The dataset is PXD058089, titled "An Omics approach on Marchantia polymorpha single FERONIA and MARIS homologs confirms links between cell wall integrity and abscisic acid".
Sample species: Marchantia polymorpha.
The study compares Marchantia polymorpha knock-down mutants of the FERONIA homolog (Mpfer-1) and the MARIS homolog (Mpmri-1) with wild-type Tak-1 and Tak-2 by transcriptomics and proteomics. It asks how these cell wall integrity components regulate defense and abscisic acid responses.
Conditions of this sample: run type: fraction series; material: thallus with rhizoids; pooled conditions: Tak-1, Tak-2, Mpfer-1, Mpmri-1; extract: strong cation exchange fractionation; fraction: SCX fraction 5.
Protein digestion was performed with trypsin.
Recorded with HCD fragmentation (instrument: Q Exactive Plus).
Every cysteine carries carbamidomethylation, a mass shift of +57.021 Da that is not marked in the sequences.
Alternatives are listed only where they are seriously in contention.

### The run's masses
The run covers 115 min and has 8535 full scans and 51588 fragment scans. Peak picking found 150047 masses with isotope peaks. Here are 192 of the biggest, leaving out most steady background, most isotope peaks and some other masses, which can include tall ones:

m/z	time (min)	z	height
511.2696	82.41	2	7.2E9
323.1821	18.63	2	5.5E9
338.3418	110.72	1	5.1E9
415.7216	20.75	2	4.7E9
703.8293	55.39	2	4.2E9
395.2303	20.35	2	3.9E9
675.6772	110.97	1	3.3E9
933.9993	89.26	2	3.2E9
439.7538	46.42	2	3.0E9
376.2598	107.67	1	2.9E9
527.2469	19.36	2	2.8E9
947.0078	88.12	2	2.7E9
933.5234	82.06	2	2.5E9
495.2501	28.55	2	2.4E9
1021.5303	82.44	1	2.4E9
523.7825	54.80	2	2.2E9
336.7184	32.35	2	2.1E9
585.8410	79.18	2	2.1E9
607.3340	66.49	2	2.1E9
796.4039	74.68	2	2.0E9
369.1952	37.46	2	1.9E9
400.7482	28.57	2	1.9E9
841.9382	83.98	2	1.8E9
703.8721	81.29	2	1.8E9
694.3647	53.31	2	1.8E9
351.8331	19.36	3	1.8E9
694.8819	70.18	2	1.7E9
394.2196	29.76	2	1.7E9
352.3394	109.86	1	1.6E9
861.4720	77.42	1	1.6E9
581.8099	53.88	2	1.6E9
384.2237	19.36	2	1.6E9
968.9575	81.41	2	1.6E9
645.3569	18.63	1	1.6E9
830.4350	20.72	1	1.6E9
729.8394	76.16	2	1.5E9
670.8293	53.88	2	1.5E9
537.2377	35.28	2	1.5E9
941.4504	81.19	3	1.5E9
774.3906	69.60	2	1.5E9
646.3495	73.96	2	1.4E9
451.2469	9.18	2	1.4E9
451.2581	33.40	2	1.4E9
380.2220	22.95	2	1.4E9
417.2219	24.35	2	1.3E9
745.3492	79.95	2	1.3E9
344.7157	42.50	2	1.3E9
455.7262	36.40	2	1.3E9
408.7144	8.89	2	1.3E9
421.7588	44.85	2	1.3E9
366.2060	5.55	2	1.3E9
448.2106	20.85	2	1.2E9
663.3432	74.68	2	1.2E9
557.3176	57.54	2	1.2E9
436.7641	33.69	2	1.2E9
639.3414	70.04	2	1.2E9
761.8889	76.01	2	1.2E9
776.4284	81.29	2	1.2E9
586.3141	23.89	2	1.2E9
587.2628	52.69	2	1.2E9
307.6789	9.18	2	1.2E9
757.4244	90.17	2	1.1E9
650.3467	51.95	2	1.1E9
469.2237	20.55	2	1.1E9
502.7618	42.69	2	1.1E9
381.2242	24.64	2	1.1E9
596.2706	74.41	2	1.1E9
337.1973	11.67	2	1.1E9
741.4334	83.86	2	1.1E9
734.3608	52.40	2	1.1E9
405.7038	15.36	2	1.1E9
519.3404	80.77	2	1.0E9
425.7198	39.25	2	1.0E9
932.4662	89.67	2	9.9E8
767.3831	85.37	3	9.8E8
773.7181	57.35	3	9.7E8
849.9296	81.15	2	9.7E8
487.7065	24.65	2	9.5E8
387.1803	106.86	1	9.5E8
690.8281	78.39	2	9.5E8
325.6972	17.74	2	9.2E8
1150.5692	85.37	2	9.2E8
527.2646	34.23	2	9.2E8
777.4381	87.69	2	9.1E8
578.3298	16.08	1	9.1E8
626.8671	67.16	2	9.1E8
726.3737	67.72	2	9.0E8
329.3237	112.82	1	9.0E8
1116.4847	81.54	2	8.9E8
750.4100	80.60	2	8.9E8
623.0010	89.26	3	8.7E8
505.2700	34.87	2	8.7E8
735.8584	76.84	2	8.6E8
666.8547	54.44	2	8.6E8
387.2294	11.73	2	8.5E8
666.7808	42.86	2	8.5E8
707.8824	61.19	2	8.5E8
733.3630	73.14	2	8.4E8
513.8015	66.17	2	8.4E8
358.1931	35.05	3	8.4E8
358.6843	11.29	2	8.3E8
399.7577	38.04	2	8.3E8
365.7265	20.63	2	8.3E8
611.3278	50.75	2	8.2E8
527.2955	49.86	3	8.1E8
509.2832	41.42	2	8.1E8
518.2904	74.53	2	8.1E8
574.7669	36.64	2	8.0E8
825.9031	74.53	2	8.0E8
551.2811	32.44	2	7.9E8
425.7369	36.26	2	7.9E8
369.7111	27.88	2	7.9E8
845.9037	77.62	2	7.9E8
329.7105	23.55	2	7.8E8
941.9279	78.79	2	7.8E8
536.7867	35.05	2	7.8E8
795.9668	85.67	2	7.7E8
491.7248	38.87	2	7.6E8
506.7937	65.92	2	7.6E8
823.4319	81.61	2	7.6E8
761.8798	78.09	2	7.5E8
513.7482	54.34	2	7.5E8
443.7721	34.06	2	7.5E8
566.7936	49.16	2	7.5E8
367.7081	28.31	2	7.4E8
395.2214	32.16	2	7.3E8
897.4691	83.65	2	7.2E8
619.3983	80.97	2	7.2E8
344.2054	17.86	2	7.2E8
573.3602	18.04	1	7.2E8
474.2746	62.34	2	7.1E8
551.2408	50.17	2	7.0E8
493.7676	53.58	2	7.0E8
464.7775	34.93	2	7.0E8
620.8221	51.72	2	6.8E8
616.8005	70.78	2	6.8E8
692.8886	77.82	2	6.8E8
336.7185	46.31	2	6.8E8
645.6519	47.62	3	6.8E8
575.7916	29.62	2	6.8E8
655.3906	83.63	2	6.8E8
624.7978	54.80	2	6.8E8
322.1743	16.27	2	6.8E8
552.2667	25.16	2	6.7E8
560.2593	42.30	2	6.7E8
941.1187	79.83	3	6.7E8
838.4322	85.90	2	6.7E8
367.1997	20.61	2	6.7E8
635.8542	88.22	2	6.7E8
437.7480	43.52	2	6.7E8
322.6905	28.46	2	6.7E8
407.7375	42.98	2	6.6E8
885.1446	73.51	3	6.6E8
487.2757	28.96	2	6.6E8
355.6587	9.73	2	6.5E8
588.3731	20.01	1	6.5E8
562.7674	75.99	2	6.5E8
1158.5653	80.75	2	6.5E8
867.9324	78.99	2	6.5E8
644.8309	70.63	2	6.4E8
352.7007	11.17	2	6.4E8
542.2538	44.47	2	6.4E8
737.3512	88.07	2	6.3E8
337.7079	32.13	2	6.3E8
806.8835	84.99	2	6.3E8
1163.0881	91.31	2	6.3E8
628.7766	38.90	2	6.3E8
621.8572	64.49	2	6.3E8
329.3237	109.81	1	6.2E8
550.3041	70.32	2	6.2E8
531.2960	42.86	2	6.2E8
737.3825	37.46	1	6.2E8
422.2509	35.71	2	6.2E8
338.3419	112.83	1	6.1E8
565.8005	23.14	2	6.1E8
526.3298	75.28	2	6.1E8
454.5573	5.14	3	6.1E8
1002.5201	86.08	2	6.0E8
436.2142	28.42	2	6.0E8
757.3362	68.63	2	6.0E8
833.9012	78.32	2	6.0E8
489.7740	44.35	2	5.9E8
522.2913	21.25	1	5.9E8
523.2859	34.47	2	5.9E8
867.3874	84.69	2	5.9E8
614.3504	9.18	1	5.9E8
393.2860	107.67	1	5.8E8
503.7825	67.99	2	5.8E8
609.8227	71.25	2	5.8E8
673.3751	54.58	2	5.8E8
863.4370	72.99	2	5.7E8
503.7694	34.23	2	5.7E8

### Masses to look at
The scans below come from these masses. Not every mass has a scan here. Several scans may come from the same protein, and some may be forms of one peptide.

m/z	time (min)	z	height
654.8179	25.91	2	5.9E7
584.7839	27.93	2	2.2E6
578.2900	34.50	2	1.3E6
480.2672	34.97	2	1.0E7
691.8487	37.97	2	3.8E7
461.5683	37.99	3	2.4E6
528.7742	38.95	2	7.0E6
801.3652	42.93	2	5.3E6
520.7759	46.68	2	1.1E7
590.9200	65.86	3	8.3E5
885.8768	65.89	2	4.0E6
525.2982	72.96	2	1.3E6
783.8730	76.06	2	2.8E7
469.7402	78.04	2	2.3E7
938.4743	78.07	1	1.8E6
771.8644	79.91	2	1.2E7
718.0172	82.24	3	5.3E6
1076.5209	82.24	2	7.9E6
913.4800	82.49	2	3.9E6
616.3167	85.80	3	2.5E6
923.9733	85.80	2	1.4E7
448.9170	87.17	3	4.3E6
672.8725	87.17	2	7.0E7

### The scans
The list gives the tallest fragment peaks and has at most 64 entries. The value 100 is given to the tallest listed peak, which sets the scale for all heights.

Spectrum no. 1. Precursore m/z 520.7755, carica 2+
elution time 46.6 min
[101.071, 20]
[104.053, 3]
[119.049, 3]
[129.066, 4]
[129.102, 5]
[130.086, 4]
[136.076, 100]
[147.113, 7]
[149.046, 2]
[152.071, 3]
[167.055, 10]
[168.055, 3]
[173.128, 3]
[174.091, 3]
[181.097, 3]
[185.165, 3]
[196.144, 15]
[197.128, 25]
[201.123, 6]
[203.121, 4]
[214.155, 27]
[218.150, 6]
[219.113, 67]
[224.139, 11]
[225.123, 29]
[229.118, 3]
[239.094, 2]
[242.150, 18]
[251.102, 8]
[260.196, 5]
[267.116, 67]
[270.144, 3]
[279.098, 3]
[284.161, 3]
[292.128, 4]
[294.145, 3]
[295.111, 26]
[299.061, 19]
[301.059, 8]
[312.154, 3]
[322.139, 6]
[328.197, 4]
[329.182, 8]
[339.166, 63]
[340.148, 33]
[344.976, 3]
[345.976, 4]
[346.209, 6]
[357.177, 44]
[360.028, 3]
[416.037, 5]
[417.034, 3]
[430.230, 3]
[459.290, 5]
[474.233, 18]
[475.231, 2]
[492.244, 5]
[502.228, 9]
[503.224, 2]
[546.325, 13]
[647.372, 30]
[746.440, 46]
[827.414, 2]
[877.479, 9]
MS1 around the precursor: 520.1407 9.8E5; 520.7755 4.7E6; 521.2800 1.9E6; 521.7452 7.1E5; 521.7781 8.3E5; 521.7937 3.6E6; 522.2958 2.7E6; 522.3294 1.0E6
Candidates: {"YMVTSLQAK": "near certain"}
Annotation: 147.113: y(1)+ +K | 218.150: y(2)+ +A | 346.209: y(3)+ +Q | 459.290: y(4)+ +L | 546.325: y(5)+ +S | 647.372: y(6)+ +T | 746.440: y(7)+ +V | 877.479: y(8)+ +M | 295.111: b(2)+ +YM | 129.102: y(1)-H2O+ | 130.086: y(1)-NH3+ | 201.123: y(2)-NH3+ | 328.197: y(3)-H2O+ | 329.182: y(3)-NH3+ | 267.116: a(2)+ | 430.230: internal TSLQ | 101.071: Imm-Q | 104.053: Imm-M | 136.076: Imm-Y

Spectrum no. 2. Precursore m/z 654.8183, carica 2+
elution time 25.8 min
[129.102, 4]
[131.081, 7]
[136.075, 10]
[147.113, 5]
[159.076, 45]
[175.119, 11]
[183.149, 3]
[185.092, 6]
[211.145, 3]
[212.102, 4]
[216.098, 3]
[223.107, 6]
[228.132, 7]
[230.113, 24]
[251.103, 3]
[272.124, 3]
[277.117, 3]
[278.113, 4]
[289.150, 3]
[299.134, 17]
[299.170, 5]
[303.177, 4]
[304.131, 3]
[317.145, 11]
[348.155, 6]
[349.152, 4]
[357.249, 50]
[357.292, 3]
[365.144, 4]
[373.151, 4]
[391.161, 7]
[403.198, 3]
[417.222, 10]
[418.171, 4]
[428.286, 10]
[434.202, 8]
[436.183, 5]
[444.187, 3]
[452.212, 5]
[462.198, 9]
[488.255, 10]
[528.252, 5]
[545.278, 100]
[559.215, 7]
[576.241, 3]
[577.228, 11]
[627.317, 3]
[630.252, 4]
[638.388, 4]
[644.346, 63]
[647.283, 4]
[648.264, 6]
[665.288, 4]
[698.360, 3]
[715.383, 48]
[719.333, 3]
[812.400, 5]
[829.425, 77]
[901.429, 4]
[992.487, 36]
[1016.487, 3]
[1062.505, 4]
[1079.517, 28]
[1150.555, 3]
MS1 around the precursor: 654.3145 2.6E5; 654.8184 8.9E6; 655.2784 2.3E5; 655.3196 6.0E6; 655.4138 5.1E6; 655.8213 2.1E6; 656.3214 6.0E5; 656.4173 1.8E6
Candidates: {"TGASYNAVGANQR": "near certain"}
Annotation: 175.119: y(1)+ +R | 303.177: y(2)+ +Q | 417.222: y(3)+ +N | 488.255: y(4)+ +A | 545.278: y(5)+ +G | 644.346: y(6)+ +V | 715.383: y(7)+ +A | 829.425: y(8)+ +N | 992.487: y(9)+ +Y | 1079.517: y(10)+ +S | 1150.555: y(11)+ +A | 159.076: b(2)+ +TG | 230.113: b(3)+ +A | 317.145: b(4)+ +S | 665.288: b(7)+ +YNA | 528.252: y(5)-NH3+ | 627.317: y(6)-NH3+ | 698.360: y(7)-NH3+ | 812.400: y(8)-NH3+ | 212.102: b(3)-H2O+ | 299.134: b(4)-H2O+ | 462.198: b(5)-H2O+ | 576.241: b(6)-H2O+ | 577.228: b(6)-NH3+ | 647.283: b(7)-H2O+ | 648.264: b(7)-NH3+ | 131.081: a(2)+ | 289.150: a(4)+ | 216.098: internal GAS | 223.107: internal SY-CO | 228.132: internal AVG | 251.103: internal SY | 278.113: internal YN | 299.170: internal AVGA | 349.152: internal YNA | 365.144: internal SYN | 436.183: internal ASYN | 136.075: Imm-Y

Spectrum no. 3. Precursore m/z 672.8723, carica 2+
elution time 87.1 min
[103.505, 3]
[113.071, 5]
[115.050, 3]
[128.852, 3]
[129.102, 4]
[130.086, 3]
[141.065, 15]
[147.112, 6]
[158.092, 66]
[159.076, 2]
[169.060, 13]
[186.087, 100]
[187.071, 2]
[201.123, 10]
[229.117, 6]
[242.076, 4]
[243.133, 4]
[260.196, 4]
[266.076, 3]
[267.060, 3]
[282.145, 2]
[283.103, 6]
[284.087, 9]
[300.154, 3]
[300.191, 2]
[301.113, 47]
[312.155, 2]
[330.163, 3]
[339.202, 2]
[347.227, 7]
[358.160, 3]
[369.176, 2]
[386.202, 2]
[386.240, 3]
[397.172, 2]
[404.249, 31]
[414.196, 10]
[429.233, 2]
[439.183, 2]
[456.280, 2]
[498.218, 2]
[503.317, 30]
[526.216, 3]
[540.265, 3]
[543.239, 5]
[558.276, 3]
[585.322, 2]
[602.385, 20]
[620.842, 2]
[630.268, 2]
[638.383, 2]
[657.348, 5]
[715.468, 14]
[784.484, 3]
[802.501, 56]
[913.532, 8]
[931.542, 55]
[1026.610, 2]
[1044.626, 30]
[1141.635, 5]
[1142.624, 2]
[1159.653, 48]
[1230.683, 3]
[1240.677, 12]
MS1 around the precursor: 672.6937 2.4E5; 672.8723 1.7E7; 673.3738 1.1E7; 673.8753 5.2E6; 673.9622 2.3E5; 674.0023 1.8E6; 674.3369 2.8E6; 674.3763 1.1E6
Candidates: {"NADLESLVVGSLK": "near certain"}
Annotation: 147.112: y(1)+ +K | 260.196: y(2)+ +L | 347.227: y(3)+ +S | 404.249: y(4)+ +G | 503.317: y(5)+ +V | 602.385: y(6)+ +V | 715.468: y(7)+ +L | 802.501: y(8)+ +S | 931.542: y(9)+ +E | 1044.626: y(10)+ +L | 1159.653: y(11)+ +D | 1230.683: y(12)+ +A | 186.087: b(2)+ +NA | 301.113: b(3)+ +D | 414.196: b(4)+ +L | 543.239: b(5)+ +E | 630.268: b(6)+ +S | 129.102: y(1)-H2O+ | 130.086: y(1)-NH3+ | 386.240: y(4)-H2O+ | 784.484: y(8)-H2O+ | 913.532: y(9)-H2O+ | 1026.610: y(10)-H2O+ | 1141.635: y(11)-H2O+ | 1142.624: y(11)-NH3+ | 169.060: b(2)-NH3+ | 283.103: b(3)-H2O+ | 284.087: b(3)-NH3+ | 397.172: b(4)-NH3+ | 526.216: b(5)-NH3+ | 158.092: a(2)+ | 386.202: a(4)+ | 159.076: internal AD-CO | 187.071: internal AD | 201.123: internal SL | 229.117: internal DL | 243.133: internal LE | 300.154: internal ADL | 300.191: internal SLV | 312.155: internal LES-H2O | 330.163: internal LES | 358.160: internal DLE | 429.233: internal ESLV

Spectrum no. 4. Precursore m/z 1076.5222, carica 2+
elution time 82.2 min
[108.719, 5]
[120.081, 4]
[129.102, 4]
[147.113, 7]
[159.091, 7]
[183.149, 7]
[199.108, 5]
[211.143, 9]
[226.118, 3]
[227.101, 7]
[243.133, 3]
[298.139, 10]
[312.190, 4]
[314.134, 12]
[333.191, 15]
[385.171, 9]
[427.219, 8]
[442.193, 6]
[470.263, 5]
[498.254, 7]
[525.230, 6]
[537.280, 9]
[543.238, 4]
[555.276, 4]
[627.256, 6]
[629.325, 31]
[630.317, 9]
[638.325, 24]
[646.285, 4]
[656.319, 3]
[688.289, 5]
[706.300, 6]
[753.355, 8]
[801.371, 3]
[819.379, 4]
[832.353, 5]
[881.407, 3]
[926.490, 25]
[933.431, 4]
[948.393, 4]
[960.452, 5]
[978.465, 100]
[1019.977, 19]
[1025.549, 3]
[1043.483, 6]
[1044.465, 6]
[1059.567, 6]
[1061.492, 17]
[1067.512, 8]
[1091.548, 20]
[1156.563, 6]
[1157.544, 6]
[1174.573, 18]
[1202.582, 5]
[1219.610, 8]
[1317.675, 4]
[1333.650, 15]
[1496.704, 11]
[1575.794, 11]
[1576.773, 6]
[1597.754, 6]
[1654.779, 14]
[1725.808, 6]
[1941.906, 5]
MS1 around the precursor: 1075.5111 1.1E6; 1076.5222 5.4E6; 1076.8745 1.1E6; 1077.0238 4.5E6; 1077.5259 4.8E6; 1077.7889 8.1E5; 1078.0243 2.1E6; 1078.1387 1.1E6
Candidates: {"IPTDAGTYNQLPQDTGFWK": "near certain"}
Annotation: 147.113: y(1)+ +K | 333.191: y(2)+ +W | 537.280: y(4)+ +GF | 638.325: y(5)+ +T | 753.355: y(6)+ +D | 881.407: y(7)+ +Q | 978.465: y(8)+ +P | 1091.548: y(9)+ +L | 1219.610: y(10)+ +Q | 1333.650: y(11)+ +N | 1496.704: y(12)+ +Y | 1597.754: y(13)+ +T | 1654.779: y(14)+ +G | 1725.808: y(15)+ +A | 1941.906: y(17)+ +TD | 1019.977: y(18)++ +P | 211.143: b(2)+ +IP | 312.190: b(3)+ +T | 427.219: b(4)+ +D | 498.254: b(5)+ +A | 555.276: b(6)+ +G | 656.319: b(7)+ +T | 819.379: b(8)+ +Y | 933.431: b(9)+ +N | 1061.492: b(10)+ +Q | 1174.573: b(11)+ +L | 129.102: y(1)-H2O+ | 960.452: y(8)-H2O+ | 1202.582: y(10)-NH3+ | 801.371: b(8)-H2O+ | 1043.483: b(10)-H2O+ | 1044.465: b(10)-NH3+ | 1156.563: b(11)-H2O+ | 1157.544: b(11)-NH3+ | 183.149: a(2)+ | 1067.512: p-H2O++ | 199.108: internal PT | 226.118: internal PQ | 314.134: internal PTD | 385.171: internal PTDA | 442.193: internal PQDT | 543.238: internal PTDAGT | 646.285: internal PQDTGF | 120.081: Imm-F | 159.091: Imm-W

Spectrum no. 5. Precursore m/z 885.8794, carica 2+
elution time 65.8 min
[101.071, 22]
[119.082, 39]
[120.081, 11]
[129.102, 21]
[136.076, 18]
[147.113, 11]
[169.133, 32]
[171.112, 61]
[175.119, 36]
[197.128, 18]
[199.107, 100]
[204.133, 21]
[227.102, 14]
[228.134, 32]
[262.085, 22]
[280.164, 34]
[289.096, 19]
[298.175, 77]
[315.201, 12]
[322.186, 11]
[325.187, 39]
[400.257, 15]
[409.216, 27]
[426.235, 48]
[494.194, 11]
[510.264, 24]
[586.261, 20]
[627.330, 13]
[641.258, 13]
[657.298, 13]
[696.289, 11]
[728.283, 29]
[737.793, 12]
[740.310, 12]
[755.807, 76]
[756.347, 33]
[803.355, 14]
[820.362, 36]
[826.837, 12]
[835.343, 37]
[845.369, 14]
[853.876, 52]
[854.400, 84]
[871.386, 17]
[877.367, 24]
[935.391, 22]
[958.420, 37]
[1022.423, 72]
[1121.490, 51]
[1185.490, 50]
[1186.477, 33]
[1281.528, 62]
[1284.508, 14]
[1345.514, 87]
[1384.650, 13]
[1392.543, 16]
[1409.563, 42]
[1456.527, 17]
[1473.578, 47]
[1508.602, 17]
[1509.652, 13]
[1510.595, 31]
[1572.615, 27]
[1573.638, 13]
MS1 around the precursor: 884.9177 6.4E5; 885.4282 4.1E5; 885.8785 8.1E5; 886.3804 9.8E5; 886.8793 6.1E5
Candidates: {"TPVQCYSDYM(ox)TSFR": "near certain"}
Annotation: 175.119: y(1)+ +R | 322.186: y(2)+ +F | 409.216: y(3)+ +S | 510.264: y(4)+ +T | 657.298: y(5)+ +M(ox) | 820.362: y(6)+ +Y | 935.391: y(7)+ +D | 1022.423: y(8)+ +S | 1185.490: y(9)+ +Y | 1345.514: y(10)+ +C | 1473.578: y(11)+ +Q | 1572.615: y(12)+ +V | 835.343: y(13)++ +P | 199.107: b(2)+ +TP | 298.175: b(3)+ +V | 426.235: b(4)+ +Q | 586.261: b(5)+ +C | 871.386: y(7)-CH4SO+ | 958.420: y(8)-CH4SO+ | 1121.490: y(9)-CH4SO+ | 1456.527: y(11)-NH3+ | 728.283: y(11)-H2O++ | 803.355: y(13)-CH4SO++ | 826.837: y(13)-NH3++ | 280.164: b(3)-H2O+ | 171.112: a(2)+ | 853.876: p-CH4SO++ | 877.367: p-NH3++ | 169.133: internal PV-CO | 197.128: internal PV | 228.134: internal VQ | 289.096: internal QC | 325.187: internal PVQ | 101.071: Imm-Q | 120.081: Imm-F | 136.076: Imm-Y

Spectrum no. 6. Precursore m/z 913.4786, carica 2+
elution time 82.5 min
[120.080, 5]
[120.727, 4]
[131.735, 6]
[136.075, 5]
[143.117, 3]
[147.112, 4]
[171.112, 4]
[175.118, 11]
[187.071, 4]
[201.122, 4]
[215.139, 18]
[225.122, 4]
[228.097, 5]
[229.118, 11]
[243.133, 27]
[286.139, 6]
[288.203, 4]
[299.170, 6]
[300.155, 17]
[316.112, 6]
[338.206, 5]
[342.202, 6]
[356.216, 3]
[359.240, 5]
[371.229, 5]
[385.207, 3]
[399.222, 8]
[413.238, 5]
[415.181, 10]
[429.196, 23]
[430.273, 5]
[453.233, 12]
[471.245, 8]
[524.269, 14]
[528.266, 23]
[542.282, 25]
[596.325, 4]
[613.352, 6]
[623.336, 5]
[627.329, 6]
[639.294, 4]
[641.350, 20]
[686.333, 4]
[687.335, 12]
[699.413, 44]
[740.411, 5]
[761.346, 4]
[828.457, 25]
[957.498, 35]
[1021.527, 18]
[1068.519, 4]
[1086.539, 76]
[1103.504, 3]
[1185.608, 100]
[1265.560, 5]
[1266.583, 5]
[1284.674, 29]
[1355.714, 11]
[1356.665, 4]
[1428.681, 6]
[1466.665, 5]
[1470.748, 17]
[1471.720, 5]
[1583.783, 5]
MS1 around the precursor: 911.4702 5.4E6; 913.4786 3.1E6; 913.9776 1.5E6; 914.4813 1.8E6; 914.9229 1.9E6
Candidates: {"EIIDAVVEEEPTAAALR": "near certain"}
Annotation: 175.118: y(1)+ +R | 288.203: y(2)+ +L | 359.240: y(3)+ +A | 430.273: y(4)+ +A | 699.413: y(7)+ +PTA | 828.457: y(8)+ +E | 957.498: y(9)+ +E | 1086.539: y(10)+ +E | 1185.608: y(11)+ +V | 1284.674: y(12)+ +V | 1355.714: y(13)+ +A | 1470.748: y(14)+ +D | 243.133: b(2)+ +EI | 356.216: b(3)+ +I | 471.245: b(4)+ +D | 542.282: b(5)+ +A | 641.350: b(6)+ +V | 740.411: b(7)+ +V | 1068.519: y(10)-H2O+ | 225.122: b(2)-H2O+ | 338.206: b(3)-H2O+ | 453.233: b(4)-H2O+ | 524.269: b(5)-H2O+ | 623.336: b(6)-H2O+ | 215.139: a(2)+ | 613.352: a(6)+ | 143.117: internal AV-CO | 171.112: internal AV | 187.071: internal DA | 201.122: internal ID-CO | 229.118: internal ID | 286.139: internal DAV | 300.155: internal IDA | 342.202: internal IID | 385.207: internal DAVV | 399.222: internal IDAV | 413.238: internal IIDA

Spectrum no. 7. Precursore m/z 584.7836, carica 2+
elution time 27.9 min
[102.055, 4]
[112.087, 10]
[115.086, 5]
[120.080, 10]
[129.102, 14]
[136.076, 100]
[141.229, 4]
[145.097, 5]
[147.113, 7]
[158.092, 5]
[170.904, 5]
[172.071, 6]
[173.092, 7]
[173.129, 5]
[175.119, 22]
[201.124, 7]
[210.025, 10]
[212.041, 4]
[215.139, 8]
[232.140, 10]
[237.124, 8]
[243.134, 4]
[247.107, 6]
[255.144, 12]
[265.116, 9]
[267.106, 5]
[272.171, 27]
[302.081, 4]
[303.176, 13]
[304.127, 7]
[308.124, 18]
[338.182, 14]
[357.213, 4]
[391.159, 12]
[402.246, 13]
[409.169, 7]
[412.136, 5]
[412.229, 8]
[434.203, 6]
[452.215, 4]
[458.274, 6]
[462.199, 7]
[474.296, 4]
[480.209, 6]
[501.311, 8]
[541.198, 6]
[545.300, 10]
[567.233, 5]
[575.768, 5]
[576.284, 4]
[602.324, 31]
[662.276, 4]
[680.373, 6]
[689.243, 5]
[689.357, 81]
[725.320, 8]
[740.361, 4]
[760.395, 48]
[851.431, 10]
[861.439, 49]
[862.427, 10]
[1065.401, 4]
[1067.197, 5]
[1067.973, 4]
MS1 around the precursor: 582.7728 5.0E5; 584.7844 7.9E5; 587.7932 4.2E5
Candidates: {"SGYTASGSSVPR": "near certain"}
Annotation: 175.119: y(1)+ +R | 272.171: y(2)+ +P | 458.274: y(4)+ +SV | 545.300: y(5)+ +S | 602.324: y(6)+ +G | 689.357: y(7)+ +S | 760.395: y(8)+ +A | 861.439: y(9)+ +T | 308.124: b(3)+ +SGY | 409.169: b(4)+ +T | 480.209: b(5)+ +A | 158.092: y(1)-NH3+ | 255.144: y(2)-NH3+ | 391.159: b(4)-H2O+ | 462.199: b(5)-H2O+ | 452.215: a(5)+ | 145.097: internal TA-CO | 173.092: internal TA | 237.124: internal YT-CO | 247.107: internal YT-H2O | 265.116: internal YT | 112.087: Imm-R-NH3 | 136.076: Imm-Y

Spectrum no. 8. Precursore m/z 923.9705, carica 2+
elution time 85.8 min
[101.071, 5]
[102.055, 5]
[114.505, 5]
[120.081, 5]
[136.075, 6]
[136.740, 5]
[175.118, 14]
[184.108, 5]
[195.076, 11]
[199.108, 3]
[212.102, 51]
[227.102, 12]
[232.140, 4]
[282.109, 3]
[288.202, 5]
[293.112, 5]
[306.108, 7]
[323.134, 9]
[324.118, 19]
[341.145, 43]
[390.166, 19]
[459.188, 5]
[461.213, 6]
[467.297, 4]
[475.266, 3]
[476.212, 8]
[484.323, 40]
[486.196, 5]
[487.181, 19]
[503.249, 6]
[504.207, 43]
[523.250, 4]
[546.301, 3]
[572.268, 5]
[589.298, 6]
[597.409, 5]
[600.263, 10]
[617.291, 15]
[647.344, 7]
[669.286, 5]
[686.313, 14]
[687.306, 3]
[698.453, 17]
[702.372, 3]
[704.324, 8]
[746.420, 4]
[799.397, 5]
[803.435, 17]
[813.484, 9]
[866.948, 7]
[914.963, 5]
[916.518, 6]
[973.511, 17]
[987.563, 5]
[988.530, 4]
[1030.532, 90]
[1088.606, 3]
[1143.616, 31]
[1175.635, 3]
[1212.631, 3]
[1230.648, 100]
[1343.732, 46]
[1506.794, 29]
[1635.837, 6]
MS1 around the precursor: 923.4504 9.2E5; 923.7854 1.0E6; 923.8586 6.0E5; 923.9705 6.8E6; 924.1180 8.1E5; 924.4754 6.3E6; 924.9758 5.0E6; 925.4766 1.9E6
Candidates: {"NPEYISLGCDTLPVIR": "near certain"}
Annotation: 175.118: y(1)+ +R | 288.202: y(2)+ +I | 484.323: y(4)+ +PV | 597.409: y(5)+ +L | 698.453: y(6)+ +T | 813.484: y(7)+ +D | 973.511: y(8)+ +C | 1030.532: y(9)+ +G | 1143.616: y(10)+ +L | 1230.648: y(11)+ +S | 1343.732: y(12)+ +I | 1506.794: y(13)+ +Y | 1635.837: y(14)+ +E | 866.948: y(15)++ +P | 212.102: b(2)+ +NP | 341.145: b(3)+ +E | 504.207: b(4)+ +Y | 617.291: b(5)+ +I | 704.324: b(6)+ +S | 467.297: y(4)-NH3+ | 1212.631: y(11)-H2O+ | 195.076: b(2)-NH3+ | 323.134: b(3)-H2O+ | 324.118: b(3)-NH3+ | 486.196: b(4)-H2O+ | 487.181: b(4)-NH3+ | 600.263: b(5)-NH3+ | 686.313: b(6)-H2O+ | 799.397: b(7)-H2O+ | 184.108: a(2)+ | 476.212: a(4)+ | 589.298: a(5)+ | 914.963: p-H2O++ | 199.108: internal PE-CO | 227.102: internal PE | 293.112: internal EY | 390.166: internal PEY | 503.249: internal PEYI | 102.055: Imm-E | 136.075: Imm-Y

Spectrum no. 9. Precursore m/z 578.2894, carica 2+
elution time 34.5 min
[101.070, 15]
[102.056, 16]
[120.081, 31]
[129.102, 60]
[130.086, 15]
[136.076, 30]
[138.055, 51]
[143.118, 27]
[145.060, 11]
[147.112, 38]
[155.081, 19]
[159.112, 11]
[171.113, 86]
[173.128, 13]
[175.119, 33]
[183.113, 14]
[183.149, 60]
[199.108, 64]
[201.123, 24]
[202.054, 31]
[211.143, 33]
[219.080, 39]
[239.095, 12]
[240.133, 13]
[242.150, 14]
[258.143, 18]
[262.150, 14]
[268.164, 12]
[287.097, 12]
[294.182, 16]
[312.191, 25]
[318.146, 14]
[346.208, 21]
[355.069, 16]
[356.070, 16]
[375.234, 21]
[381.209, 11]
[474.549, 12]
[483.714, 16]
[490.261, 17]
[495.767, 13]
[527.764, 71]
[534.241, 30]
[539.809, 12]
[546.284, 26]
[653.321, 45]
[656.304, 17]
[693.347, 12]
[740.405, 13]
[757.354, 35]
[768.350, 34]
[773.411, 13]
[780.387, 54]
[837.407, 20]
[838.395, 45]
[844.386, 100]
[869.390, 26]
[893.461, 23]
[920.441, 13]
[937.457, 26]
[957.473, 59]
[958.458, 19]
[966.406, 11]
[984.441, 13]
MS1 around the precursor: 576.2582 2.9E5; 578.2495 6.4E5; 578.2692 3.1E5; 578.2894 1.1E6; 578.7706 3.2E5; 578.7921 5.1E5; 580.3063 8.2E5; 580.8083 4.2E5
Candidates: {"TPLSTYM(ox)AQK": "near certain"}
Annotation: 147.112: y(1)+ +K | 346.208: y(3)+ +AQ | 656.304: y(5)+ +YM(ox) | 757.354: y(6)+ +T | 844.386: y(7)+ +S | 957.473: y(8)+ +L | 527.764: y(9)++ +P | 199.108: b(2)+ +TP | 312.191: b(3)+ +L | 129.102: y(1)-H2O+ | 130.086: y(1)-NH3+ | 258.143: y(2)-NH3+ | 780.387: y(7)-CH4SO+ | 495.767: y(9)-CH4SO++ | 294.182: b(3)-H2O+ | 381.209: b(4)-H2O+ | 171.113: a(2)+ | 101.070: Imm-Q | 136.076: Imm-Y

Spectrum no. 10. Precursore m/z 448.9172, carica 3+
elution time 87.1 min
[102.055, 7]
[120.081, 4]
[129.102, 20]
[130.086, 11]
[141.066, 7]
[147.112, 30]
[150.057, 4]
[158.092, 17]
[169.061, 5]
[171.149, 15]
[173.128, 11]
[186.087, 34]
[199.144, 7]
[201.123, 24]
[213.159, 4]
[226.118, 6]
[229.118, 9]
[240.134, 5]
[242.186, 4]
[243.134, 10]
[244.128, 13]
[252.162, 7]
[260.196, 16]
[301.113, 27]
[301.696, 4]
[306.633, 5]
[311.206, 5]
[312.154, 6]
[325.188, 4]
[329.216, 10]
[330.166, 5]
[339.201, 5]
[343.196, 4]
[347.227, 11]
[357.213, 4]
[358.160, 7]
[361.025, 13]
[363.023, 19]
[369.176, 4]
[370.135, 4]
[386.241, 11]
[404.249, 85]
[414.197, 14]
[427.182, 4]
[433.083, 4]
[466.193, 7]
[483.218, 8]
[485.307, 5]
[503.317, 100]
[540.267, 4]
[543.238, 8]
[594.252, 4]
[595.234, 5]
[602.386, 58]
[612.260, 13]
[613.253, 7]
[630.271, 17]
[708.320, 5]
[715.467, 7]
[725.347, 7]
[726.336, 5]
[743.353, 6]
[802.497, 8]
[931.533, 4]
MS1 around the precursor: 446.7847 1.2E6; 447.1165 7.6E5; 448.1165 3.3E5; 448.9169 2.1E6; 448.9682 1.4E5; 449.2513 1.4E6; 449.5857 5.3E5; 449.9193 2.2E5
Same neutral mass as scan 3, at another charge and at about the same time. The peaks in common include scan 3's y(1)+, y(2)+, y(3)+, y(4)+, y(5)+, y(6)+, y(7)+ and y(8)+.
Candidates: {"NADLESLVVGSLK": "near certain"}
Annotation: 147.112: y(1)+ +K | 260.196: y(2)+ +L | 347.227: y(3)+ +S | 404.249: y(4)+ +G | 503.317: y(5)+ +V | 252.162: y(5)++ | 602.386: y(6)+ +V | 301.696: y(6)++ | 715.467: y(7)+ +L | 802.497: y(8)+ +S | 186.087: b(2)+ +NA | 301.113: b(3)+ +D | 414.197: b(4)+ +L | 543.238: b(5)+ +E | 630.271: b(6)+ +S | 743.353: b(7)+ +L | 129.102: y(1)-H2O+ | 130.086: y(1)-NH3+ | 242.186: y(2)-H2O+ | 329.216: y(3)-H2O+ | 386.241: y(4)-H2O+ | 485.307: y(5)-H2O+ | 169.061: b(2)-NH3+ | 612.260: b(6)-H2O+ | 725.347: b(7)-H2O+ | 158.092: a(2)+ | 171.149: internal VV-CO | 173.128: internal SL-CO | 199.144: internal VV | 201.123: internal SL | 213.159: internal LV | 226.118: internal VGS-H2O | 229.118: internal DL | 243.134: internal LE | 244.128: internal VGS | 312.154: internal LES-H2O | 330.166: internal LES | 343.196: internal VVGS | 357.213: internal VGSL | 358.160: internal DLE | 102.055: Imm-E

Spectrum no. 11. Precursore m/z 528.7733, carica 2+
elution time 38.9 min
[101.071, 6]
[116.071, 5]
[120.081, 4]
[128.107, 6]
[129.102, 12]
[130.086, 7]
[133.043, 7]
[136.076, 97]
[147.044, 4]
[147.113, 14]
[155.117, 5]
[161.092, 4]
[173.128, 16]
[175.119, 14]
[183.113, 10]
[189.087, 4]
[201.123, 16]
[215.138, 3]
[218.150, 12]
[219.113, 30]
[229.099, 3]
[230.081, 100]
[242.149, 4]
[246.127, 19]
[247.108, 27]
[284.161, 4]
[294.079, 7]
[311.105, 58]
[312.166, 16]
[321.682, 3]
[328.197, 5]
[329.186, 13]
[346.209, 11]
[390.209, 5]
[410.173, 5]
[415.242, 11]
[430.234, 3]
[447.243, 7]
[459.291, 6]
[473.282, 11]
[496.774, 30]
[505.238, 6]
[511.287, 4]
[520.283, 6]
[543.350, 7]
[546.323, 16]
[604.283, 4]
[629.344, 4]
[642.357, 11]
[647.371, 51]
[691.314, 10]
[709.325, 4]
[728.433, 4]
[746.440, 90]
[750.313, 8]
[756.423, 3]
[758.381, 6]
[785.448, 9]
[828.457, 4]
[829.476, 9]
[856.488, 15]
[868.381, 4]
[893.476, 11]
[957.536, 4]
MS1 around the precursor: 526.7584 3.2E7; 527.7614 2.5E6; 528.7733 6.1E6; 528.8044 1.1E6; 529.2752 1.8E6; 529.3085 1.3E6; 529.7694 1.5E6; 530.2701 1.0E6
Compared with scan 1, the neutral mass is about 16.00 Da heavier. Recurring here: that scan's y(1)+, y(2)+, y(3)+, y(4)+, y(5)+, y(6)+ and y(7)+. Shifted by that mass: scan 1's b(2)+ to 311.105, y(8)+ to 893.476.
Candidates: {"YM(ox)VTSLQAK": "near certain"}
Annotation: 147.113: y(1)+ +K | 218.150: y(2)+ +A | 346.209: y(3)+ +Q | 459.291: y(4)+ +L | 546.323: y(5)+ +S | 647.371: y(6)+ +T | 746.440: y(7)+ +V | 893.476: y(8)+ +M(ox) | 447.243: y(8)++ | 311.105: b(2)+ +YM(ox) | 410.173: b(3)+ +V | 129.102: y(1)-H2O+ | 130.086: y(1)-NH3+ | 201.123: y(2)-NH3+ | 328.197: y(3)-H2O+ | 728.433: y(7)-H2O+ | 829.476: y(8)-CH4SO+ | 415.242: y(8)-CH4SO++ | 247.108: b(2)-CH4SO+ | 496.774: p-CH4SO++ | 161.092: internal TS-CO | 189.087: internal TS | 242.149: internal LQ | 101.071: Imm-Q | 136.076: Imm-Y

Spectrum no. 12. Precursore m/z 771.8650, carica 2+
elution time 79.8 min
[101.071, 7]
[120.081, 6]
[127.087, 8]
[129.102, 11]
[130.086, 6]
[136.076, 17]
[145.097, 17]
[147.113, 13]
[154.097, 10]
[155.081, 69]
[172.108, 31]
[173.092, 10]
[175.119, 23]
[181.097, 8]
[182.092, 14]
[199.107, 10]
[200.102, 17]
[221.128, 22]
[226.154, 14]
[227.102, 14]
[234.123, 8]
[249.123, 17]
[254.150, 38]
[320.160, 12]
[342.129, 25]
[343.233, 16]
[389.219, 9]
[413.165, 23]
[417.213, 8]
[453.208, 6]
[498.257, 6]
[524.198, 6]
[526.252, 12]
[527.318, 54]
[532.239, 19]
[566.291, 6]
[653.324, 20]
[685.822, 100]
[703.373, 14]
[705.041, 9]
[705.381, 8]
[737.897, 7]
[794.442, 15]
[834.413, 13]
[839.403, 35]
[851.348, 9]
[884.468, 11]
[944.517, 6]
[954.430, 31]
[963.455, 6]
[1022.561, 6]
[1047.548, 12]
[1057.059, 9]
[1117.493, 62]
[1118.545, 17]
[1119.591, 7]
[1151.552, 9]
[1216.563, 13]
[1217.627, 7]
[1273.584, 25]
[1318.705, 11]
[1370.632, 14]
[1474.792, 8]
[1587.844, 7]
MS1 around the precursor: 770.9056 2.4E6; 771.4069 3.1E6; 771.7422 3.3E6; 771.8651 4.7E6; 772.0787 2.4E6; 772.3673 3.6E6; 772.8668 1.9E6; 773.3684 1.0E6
Candidates: {"TAPGVYDWSLYDR": "near certain"}
Annotation: 175.119: y(1)+ +R | 453.208: y(3)+ +YD | 566.291: y(4)+ +L | 653.324: y(5)+ +S | 839.403: y(6)+ +W | 954.430: y(7)+ +D | 1117.493: y(8)+ +Y | 1216.563: y(9)+ +V | 1273.584: y(10)+ +G | 1370.632: y(11)+ +P | 685.822: y(11)++ | 173.092: b(2)+ +TA | 155.081: b(2)-H2O+ | 145.097: a(2)+ | 254.150: internal PGV | 320.160: internal GVY | 417.213: internal PGVY | 532.239: internal PGVYD | 136.076: Imm-Y
Likely interfering peptide: QAPEDAILGVTVAYNKDPSPVK, charge 3, m/z 771.41; its peaks: 147.113: y(1)+ | 200.102: b(2)+ | 343.233: y(3)+ | 527.318: y(5)+ | 1047.548: y(9)+ | 1318.705: y(12)+ | 1474.792: y(14)+

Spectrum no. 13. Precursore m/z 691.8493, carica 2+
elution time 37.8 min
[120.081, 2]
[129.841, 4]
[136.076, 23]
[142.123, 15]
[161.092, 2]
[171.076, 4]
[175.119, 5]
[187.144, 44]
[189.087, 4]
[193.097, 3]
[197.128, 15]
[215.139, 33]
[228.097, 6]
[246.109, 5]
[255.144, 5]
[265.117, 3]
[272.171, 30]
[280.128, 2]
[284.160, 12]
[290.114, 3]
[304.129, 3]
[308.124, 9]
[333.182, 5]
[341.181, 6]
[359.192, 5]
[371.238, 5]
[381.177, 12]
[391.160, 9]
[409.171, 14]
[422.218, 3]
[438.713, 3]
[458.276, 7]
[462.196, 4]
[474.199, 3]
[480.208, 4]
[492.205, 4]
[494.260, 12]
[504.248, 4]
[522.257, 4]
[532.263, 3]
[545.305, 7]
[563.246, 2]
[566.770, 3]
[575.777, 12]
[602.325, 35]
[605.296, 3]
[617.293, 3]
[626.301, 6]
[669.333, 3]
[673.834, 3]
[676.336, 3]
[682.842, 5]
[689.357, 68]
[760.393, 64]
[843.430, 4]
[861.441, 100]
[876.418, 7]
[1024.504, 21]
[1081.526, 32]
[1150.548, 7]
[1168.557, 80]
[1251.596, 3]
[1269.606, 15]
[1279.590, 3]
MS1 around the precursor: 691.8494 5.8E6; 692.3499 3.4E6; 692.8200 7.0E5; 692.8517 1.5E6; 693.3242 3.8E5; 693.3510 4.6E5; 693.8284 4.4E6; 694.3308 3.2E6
Relative to scan 7, this peptide measures about 214.13 Da heavier. The peaks in common include scan 7's y(1)+, y(2)+, y(4)+, y(5)+, y(6)+, y(7)+, y(8)+ and y(9)+. Shifted by that mass: scan 7's b(3)+ to 522.257 (b(5)+ here).
Candidates: {"ITSGYTASGSSVPR": "near certain"}
Annotation: 175.119: y(1)+ +R | 272.171: y(2)+ +P | 371.238: y(3)+ +V | 458.276: y(4)+ +S | 545.305: y(5)+ +S | 602.325: y(6)+ +G | 689.357: y(7)+ +S | 760.393: y(8)+ +A | 861.441: y(9)+ +T | 1024.504: y(10)+ +Y | 1081.526: y(11)+ +G | 1168.557: y(12)+ +S | 1269.606: y(13)+ +T | 215.139: b(2)+ +IT | 359.192: b(4)+ +SG | 522.257: b(5)+ +Y | 255.144: y(2)-NH3+ | 843.430: y(9)-H2O+ | 422.218: y(9)-H2O++ | 532.263: y(11)-H2O++ | 1150.548: y(12)-H2O+ | 575.777: y(12)-H2O++ | 1251.596: y(13)-H2O+ | 626.301: y(13)-H2O++ | 197.128: b(2)-H2O+ | 284.160: b(3)-H2O+ | 341.181: b(4)-H2O+ | 504.248: b(5)-H2O+ | 605.296: b(6)-H2O+ | 676.336: b(7)-H2O+ | 187.144: a(2)+ | 494.260: a(5)+ | 682.842: p-H2O++ | 161.092: internal TS-CO | 171.076: internal TS-H2O | 189.087: internal TS | 228.097: internal TSG-H2O | 246.109: internal TSG | 265.117: internal YT | 290.114: internal SGY-H2O | 308.124: internal SGY | 409.171: internal TSGY | 136.076: Imm-Y

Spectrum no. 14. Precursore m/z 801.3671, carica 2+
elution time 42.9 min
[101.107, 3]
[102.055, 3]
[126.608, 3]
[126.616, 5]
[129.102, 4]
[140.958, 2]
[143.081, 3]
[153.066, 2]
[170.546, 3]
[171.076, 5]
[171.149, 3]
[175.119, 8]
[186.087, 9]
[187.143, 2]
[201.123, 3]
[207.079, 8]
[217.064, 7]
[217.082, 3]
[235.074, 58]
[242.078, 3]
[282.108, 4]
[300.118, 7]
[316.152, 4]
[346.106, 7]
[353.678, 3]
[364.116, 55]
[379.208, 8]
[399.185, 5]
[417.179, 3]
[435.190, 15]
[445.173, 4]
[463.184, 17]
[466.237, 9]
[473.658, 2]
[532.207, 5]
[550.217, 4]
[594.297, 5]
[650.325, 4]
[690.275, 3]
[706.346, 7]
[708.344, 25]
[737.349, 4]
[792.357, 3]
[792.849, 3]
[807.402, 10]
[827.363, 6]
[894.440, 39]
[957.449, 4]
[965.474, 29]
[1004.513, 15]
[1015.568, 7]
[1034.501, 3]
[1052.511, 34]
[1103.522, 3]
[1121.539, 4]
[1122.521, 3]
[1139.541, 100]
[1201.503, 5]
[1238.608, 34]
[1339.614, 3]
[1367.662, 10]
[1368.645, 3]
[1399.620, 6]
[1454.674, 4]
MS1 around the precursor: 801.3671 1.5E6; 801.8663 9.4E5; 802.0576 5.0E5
Candidates: {"M(ox)SEVSSASVNQSGFR": "near certain"}
Annotation: 175.119: y(1)+ +R | 379.208: y(3)+ +GF | 466.237: y(4)+ +S | 594.297: y(5)+ +Q | 708.344: y(6)+ +N | 807.402: y(7)+ +V | 894.440: y(8)+ +S | 965.474: y(9)+ +A | 1052.511: y(10)+ +S | 1139.541: y(11)+ +S | 1238.608: y(12)+ +V | 1367.662: y(13)+ +E | 1454.674: y(14)+ +S | 235.074: b(2)+ +M(ox)S | 364.116: b(3)+ +E | 463.184: b(4)+ +V | 550.217: b(5)+ +S | 1034.501: y(10)-H2O+ | 1121.539: y(11)-H2O+ | 1122.521: y(11)-NH3+ | 171.076: b(2)-CH4SO+ | 217.064: b(2)-H2O+ | 300.118: b(3)-CH4SO+ | 346.106: b(3)-H2O+ | 399.185: b(4)-CH4SO+ | 445.173: b(4)-H2O+ | 532.207: b(5)-H2O+ | 690.275: b(7)-H2O+ | 207.079: a(2)+ | 435.190: a(4)+ | 792.357: p-H2O++ | 792.849: p-NH3++ | 217.082: internal SE | 316.152: internal SEV | 102.055: Imm-E

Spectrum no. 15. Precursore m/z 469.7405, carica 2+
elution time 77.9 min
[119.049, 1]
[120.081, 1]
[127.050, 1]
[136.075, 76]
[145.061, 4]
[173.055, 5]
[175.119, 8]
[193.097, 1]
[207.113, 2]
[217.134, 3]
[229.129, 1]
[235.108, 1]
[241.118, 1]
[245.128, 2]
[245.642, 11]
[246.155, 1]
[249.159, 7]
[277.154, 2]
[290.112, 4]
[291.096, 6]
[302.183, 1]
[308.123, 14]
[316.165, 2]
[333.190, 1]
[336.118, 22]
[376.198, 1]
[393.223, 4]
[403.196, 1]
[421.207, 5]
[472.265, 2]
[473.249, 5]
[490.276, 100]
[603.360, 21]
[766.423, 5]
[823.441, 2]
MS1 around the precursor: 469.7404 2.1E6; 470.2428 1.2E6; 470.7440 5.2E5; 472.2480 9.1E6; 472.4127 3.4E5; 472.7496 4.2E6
Candidates: {"N(deam)GYLPFAR": "near certain"}
Annotation: 175.119: y(1)+ +R | 246.155: y(2)+ +A | 393.223: y(3)+ +F | 490.276: y(4)+ +P | 245.642: y(4)++ | 603.360: y(5)+ +L | 302.183: y(5)++ | 766.423: y(6)+ +Y | 823.441: y(7)+ +G | 173.055: b(2)+ +N(deam)G | 336.118: b(3)+ +Y | 229.129: y(2)-NH3+ | 376.198: y(3)-NH3+ | 472.265: y(4)-H2O+ | 473.249: y(4)-NH3+ | 145.061: a(2)+ | 308.123: a(3)+ | 217.134: internal PF-CO | 245.128: internal PF | 249.159: internal YL-CO | 277.154: internal YL | 316.165: internal PFA | 120.081: Imm-F | 136.075: Imm-Y

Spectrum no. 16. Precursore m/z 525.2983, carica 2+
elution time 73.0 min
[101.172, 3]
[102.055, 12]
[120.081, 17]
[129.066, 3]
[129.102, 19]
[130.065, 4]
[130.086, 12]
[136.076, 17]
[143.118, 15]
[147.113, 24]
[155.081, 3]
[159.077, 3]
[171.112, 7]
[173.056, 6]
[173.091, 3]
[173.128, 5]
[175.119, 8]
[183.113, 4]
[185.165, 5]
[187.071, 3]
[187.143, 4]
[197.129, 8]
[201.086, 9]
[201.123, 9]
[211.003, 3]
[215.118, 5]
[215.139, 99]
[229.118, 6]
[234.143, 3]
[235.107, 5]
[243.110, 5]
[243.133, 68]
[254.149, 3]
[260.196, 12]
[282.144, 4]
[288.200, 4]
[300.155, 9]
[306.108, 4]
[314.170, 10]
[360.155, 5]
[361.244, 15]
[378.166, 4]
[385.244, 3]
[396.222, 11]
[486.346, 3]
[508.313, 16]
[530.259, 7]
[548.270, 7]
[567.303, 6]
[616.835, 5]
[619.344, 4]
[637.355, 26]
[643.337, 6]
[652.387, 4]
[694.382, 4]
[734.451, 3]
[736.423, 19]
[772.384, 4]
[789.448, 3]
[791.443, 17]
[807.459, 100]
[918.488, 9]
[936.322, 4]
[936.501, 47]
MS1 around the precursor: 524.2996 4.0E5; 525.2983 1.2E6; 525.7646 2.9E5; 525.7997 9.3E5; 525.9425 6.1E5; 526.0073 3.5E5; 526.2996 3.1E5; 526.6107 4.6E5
Candidates: {"IEAVEFTIK": "near certain"}
Annotation: 147.113: y(1)+ +K | 260.196: y(2)+ +I | 361.244: y(3)+ +T | 508.313: y(4)+ +F | 637.355: y(5)+ +E | 736.423: y(6)+ +V | 807.459: y(7)+ +A | 936.501: y(8)+ +E | 243.133: b(2)+ +IE | 314.170: b(3)+ +A | 129.102: y(1)-H2O+ | 130.086: y(1)-NH3+ | 619.344: y(5)-H2O+ | 789.448: y(7)-H2O+ | 918.488: y(8)-H2O+ | 772.384: b(7)-H2O+ | 215.139: a(2)+ | 143.118: internal AV-CO | 171.112: internal AV | 173.091: internal EA-CO | 201.086: internal EA | 201.123: internal VE-CO | 229.118: internal VE | 282.144: internal EAV-H2O | 300.155: internal EAV | 360.155: internal EFT-H2O | 378.166: internal EFT | 102.055: Imm-E | 120.081: Imm-F

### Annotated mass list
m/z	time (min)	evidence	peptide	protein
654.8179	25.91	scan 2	TGASYNAVGANQR	Uncharacterized protein (A0A176W2W2)
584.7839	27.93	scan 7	SGYTASGSSVPR	Uncharacterized protein (A0A176W2W2)
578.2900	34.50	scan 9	TPLSTYM(ox)AQK	Pyruvate, phosphate dikinase regulatory protein, chloroplastic (A0AAF6BET2)
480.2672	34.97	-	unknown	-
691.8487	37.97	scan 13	ITSGYTASGSSVPR	Uncharacterized protein (A0A176W2W2)
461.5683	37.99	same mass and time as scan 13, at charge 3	ITSGYTASGSSVPR	Uncharacterized protein (A0A176W2W2)
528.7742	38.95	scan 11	YM(ox)VTSLQAK	Beta-amylase (A0A176WRX4)
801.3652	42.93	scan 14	M(ox)SEVSSASVNQSGFR	Beta-amylase (A0A176WRX4)
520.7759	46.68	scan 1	YMVTSLQAK	Beta-amylase (A0A176WRX4)
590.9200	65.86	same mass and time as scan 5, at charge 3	TPVQCYSDYM(ox)TSFR	Beta-amylase (A0A176WRX4)
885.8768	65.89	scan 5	TPVQCYSDYM(ox)TSFR	Beta-amylase (A0A176WRX4)
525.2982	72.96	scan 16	IEAVEFTIK	Pyruvate, phosphate dikinase regulatory protein, chloroplastic (A0AAF6BET2)
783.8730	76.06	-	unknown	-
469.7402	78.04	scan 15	N(deam)GYLPFAR	Beta-amylase (A0A176WRX4)
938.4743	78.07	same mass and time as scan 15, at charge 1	N(deam)GYLPFAR	Beta-amylase (A0A176WRX4)
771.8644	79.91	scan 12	TAPGVYDWSLYDR	Beta-amylase (A0A176WRX4)
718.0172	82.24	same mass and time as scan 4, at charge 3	IPTDAGTYNQLPQDTGFWK	Beta-amylase (A0A176WRX4)
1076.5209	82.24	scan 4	IPTDAGTYNQLPQDTGFWK	Beta-amylase (A0A176WRX4)
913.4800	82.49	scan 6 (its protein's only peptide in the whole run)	EIIDAVVEEEPTAAALR	SET domain-containing protein (A0A176VY23) (rests on one peptide)
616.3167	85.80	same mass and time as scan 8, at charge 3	NPEYISLGCDTLPVIR	Beta-amylase (A0A176WRX4)
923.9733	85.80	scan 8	NPEYISLGCDTLPVIR	Beta-amylase (A0A176WRX4)
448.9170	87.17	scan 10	NADLESLVVGSLK	Uncharacterized protein (A0A176W2W2)
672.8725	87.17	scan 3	NADLESLVVGSLK	Uncharacterized protein (A0A176W2W2)

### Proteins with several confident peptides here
- Scans 1, 4, 5, 8, 11, 12, 14 and 15: 7 peptides of Beta-amylase (AXG93_4346s1230, A0A176WRX4). These scans cover residues 58-70, 127-142, 145-158, 208-216, 228-246, 320-327 and 437-451 of its 454 residues.
- Scans 2, 3, 7, 10 and 13: 4 peptides of Uncharacterized protein (AXG93_2407s1050, A0A176W2W2). These scans cover residues 206-219, 240-252 and 398-410 of its 428 residues.
- Scans 9 and 16: 2 peptides of Pyruvate, phosphate dikinase regulatory protein, chloroplastic (Mp_5g04170, A0AAF6BET2). These scans cover residues 331-339 and 365-374 of its 492 residues.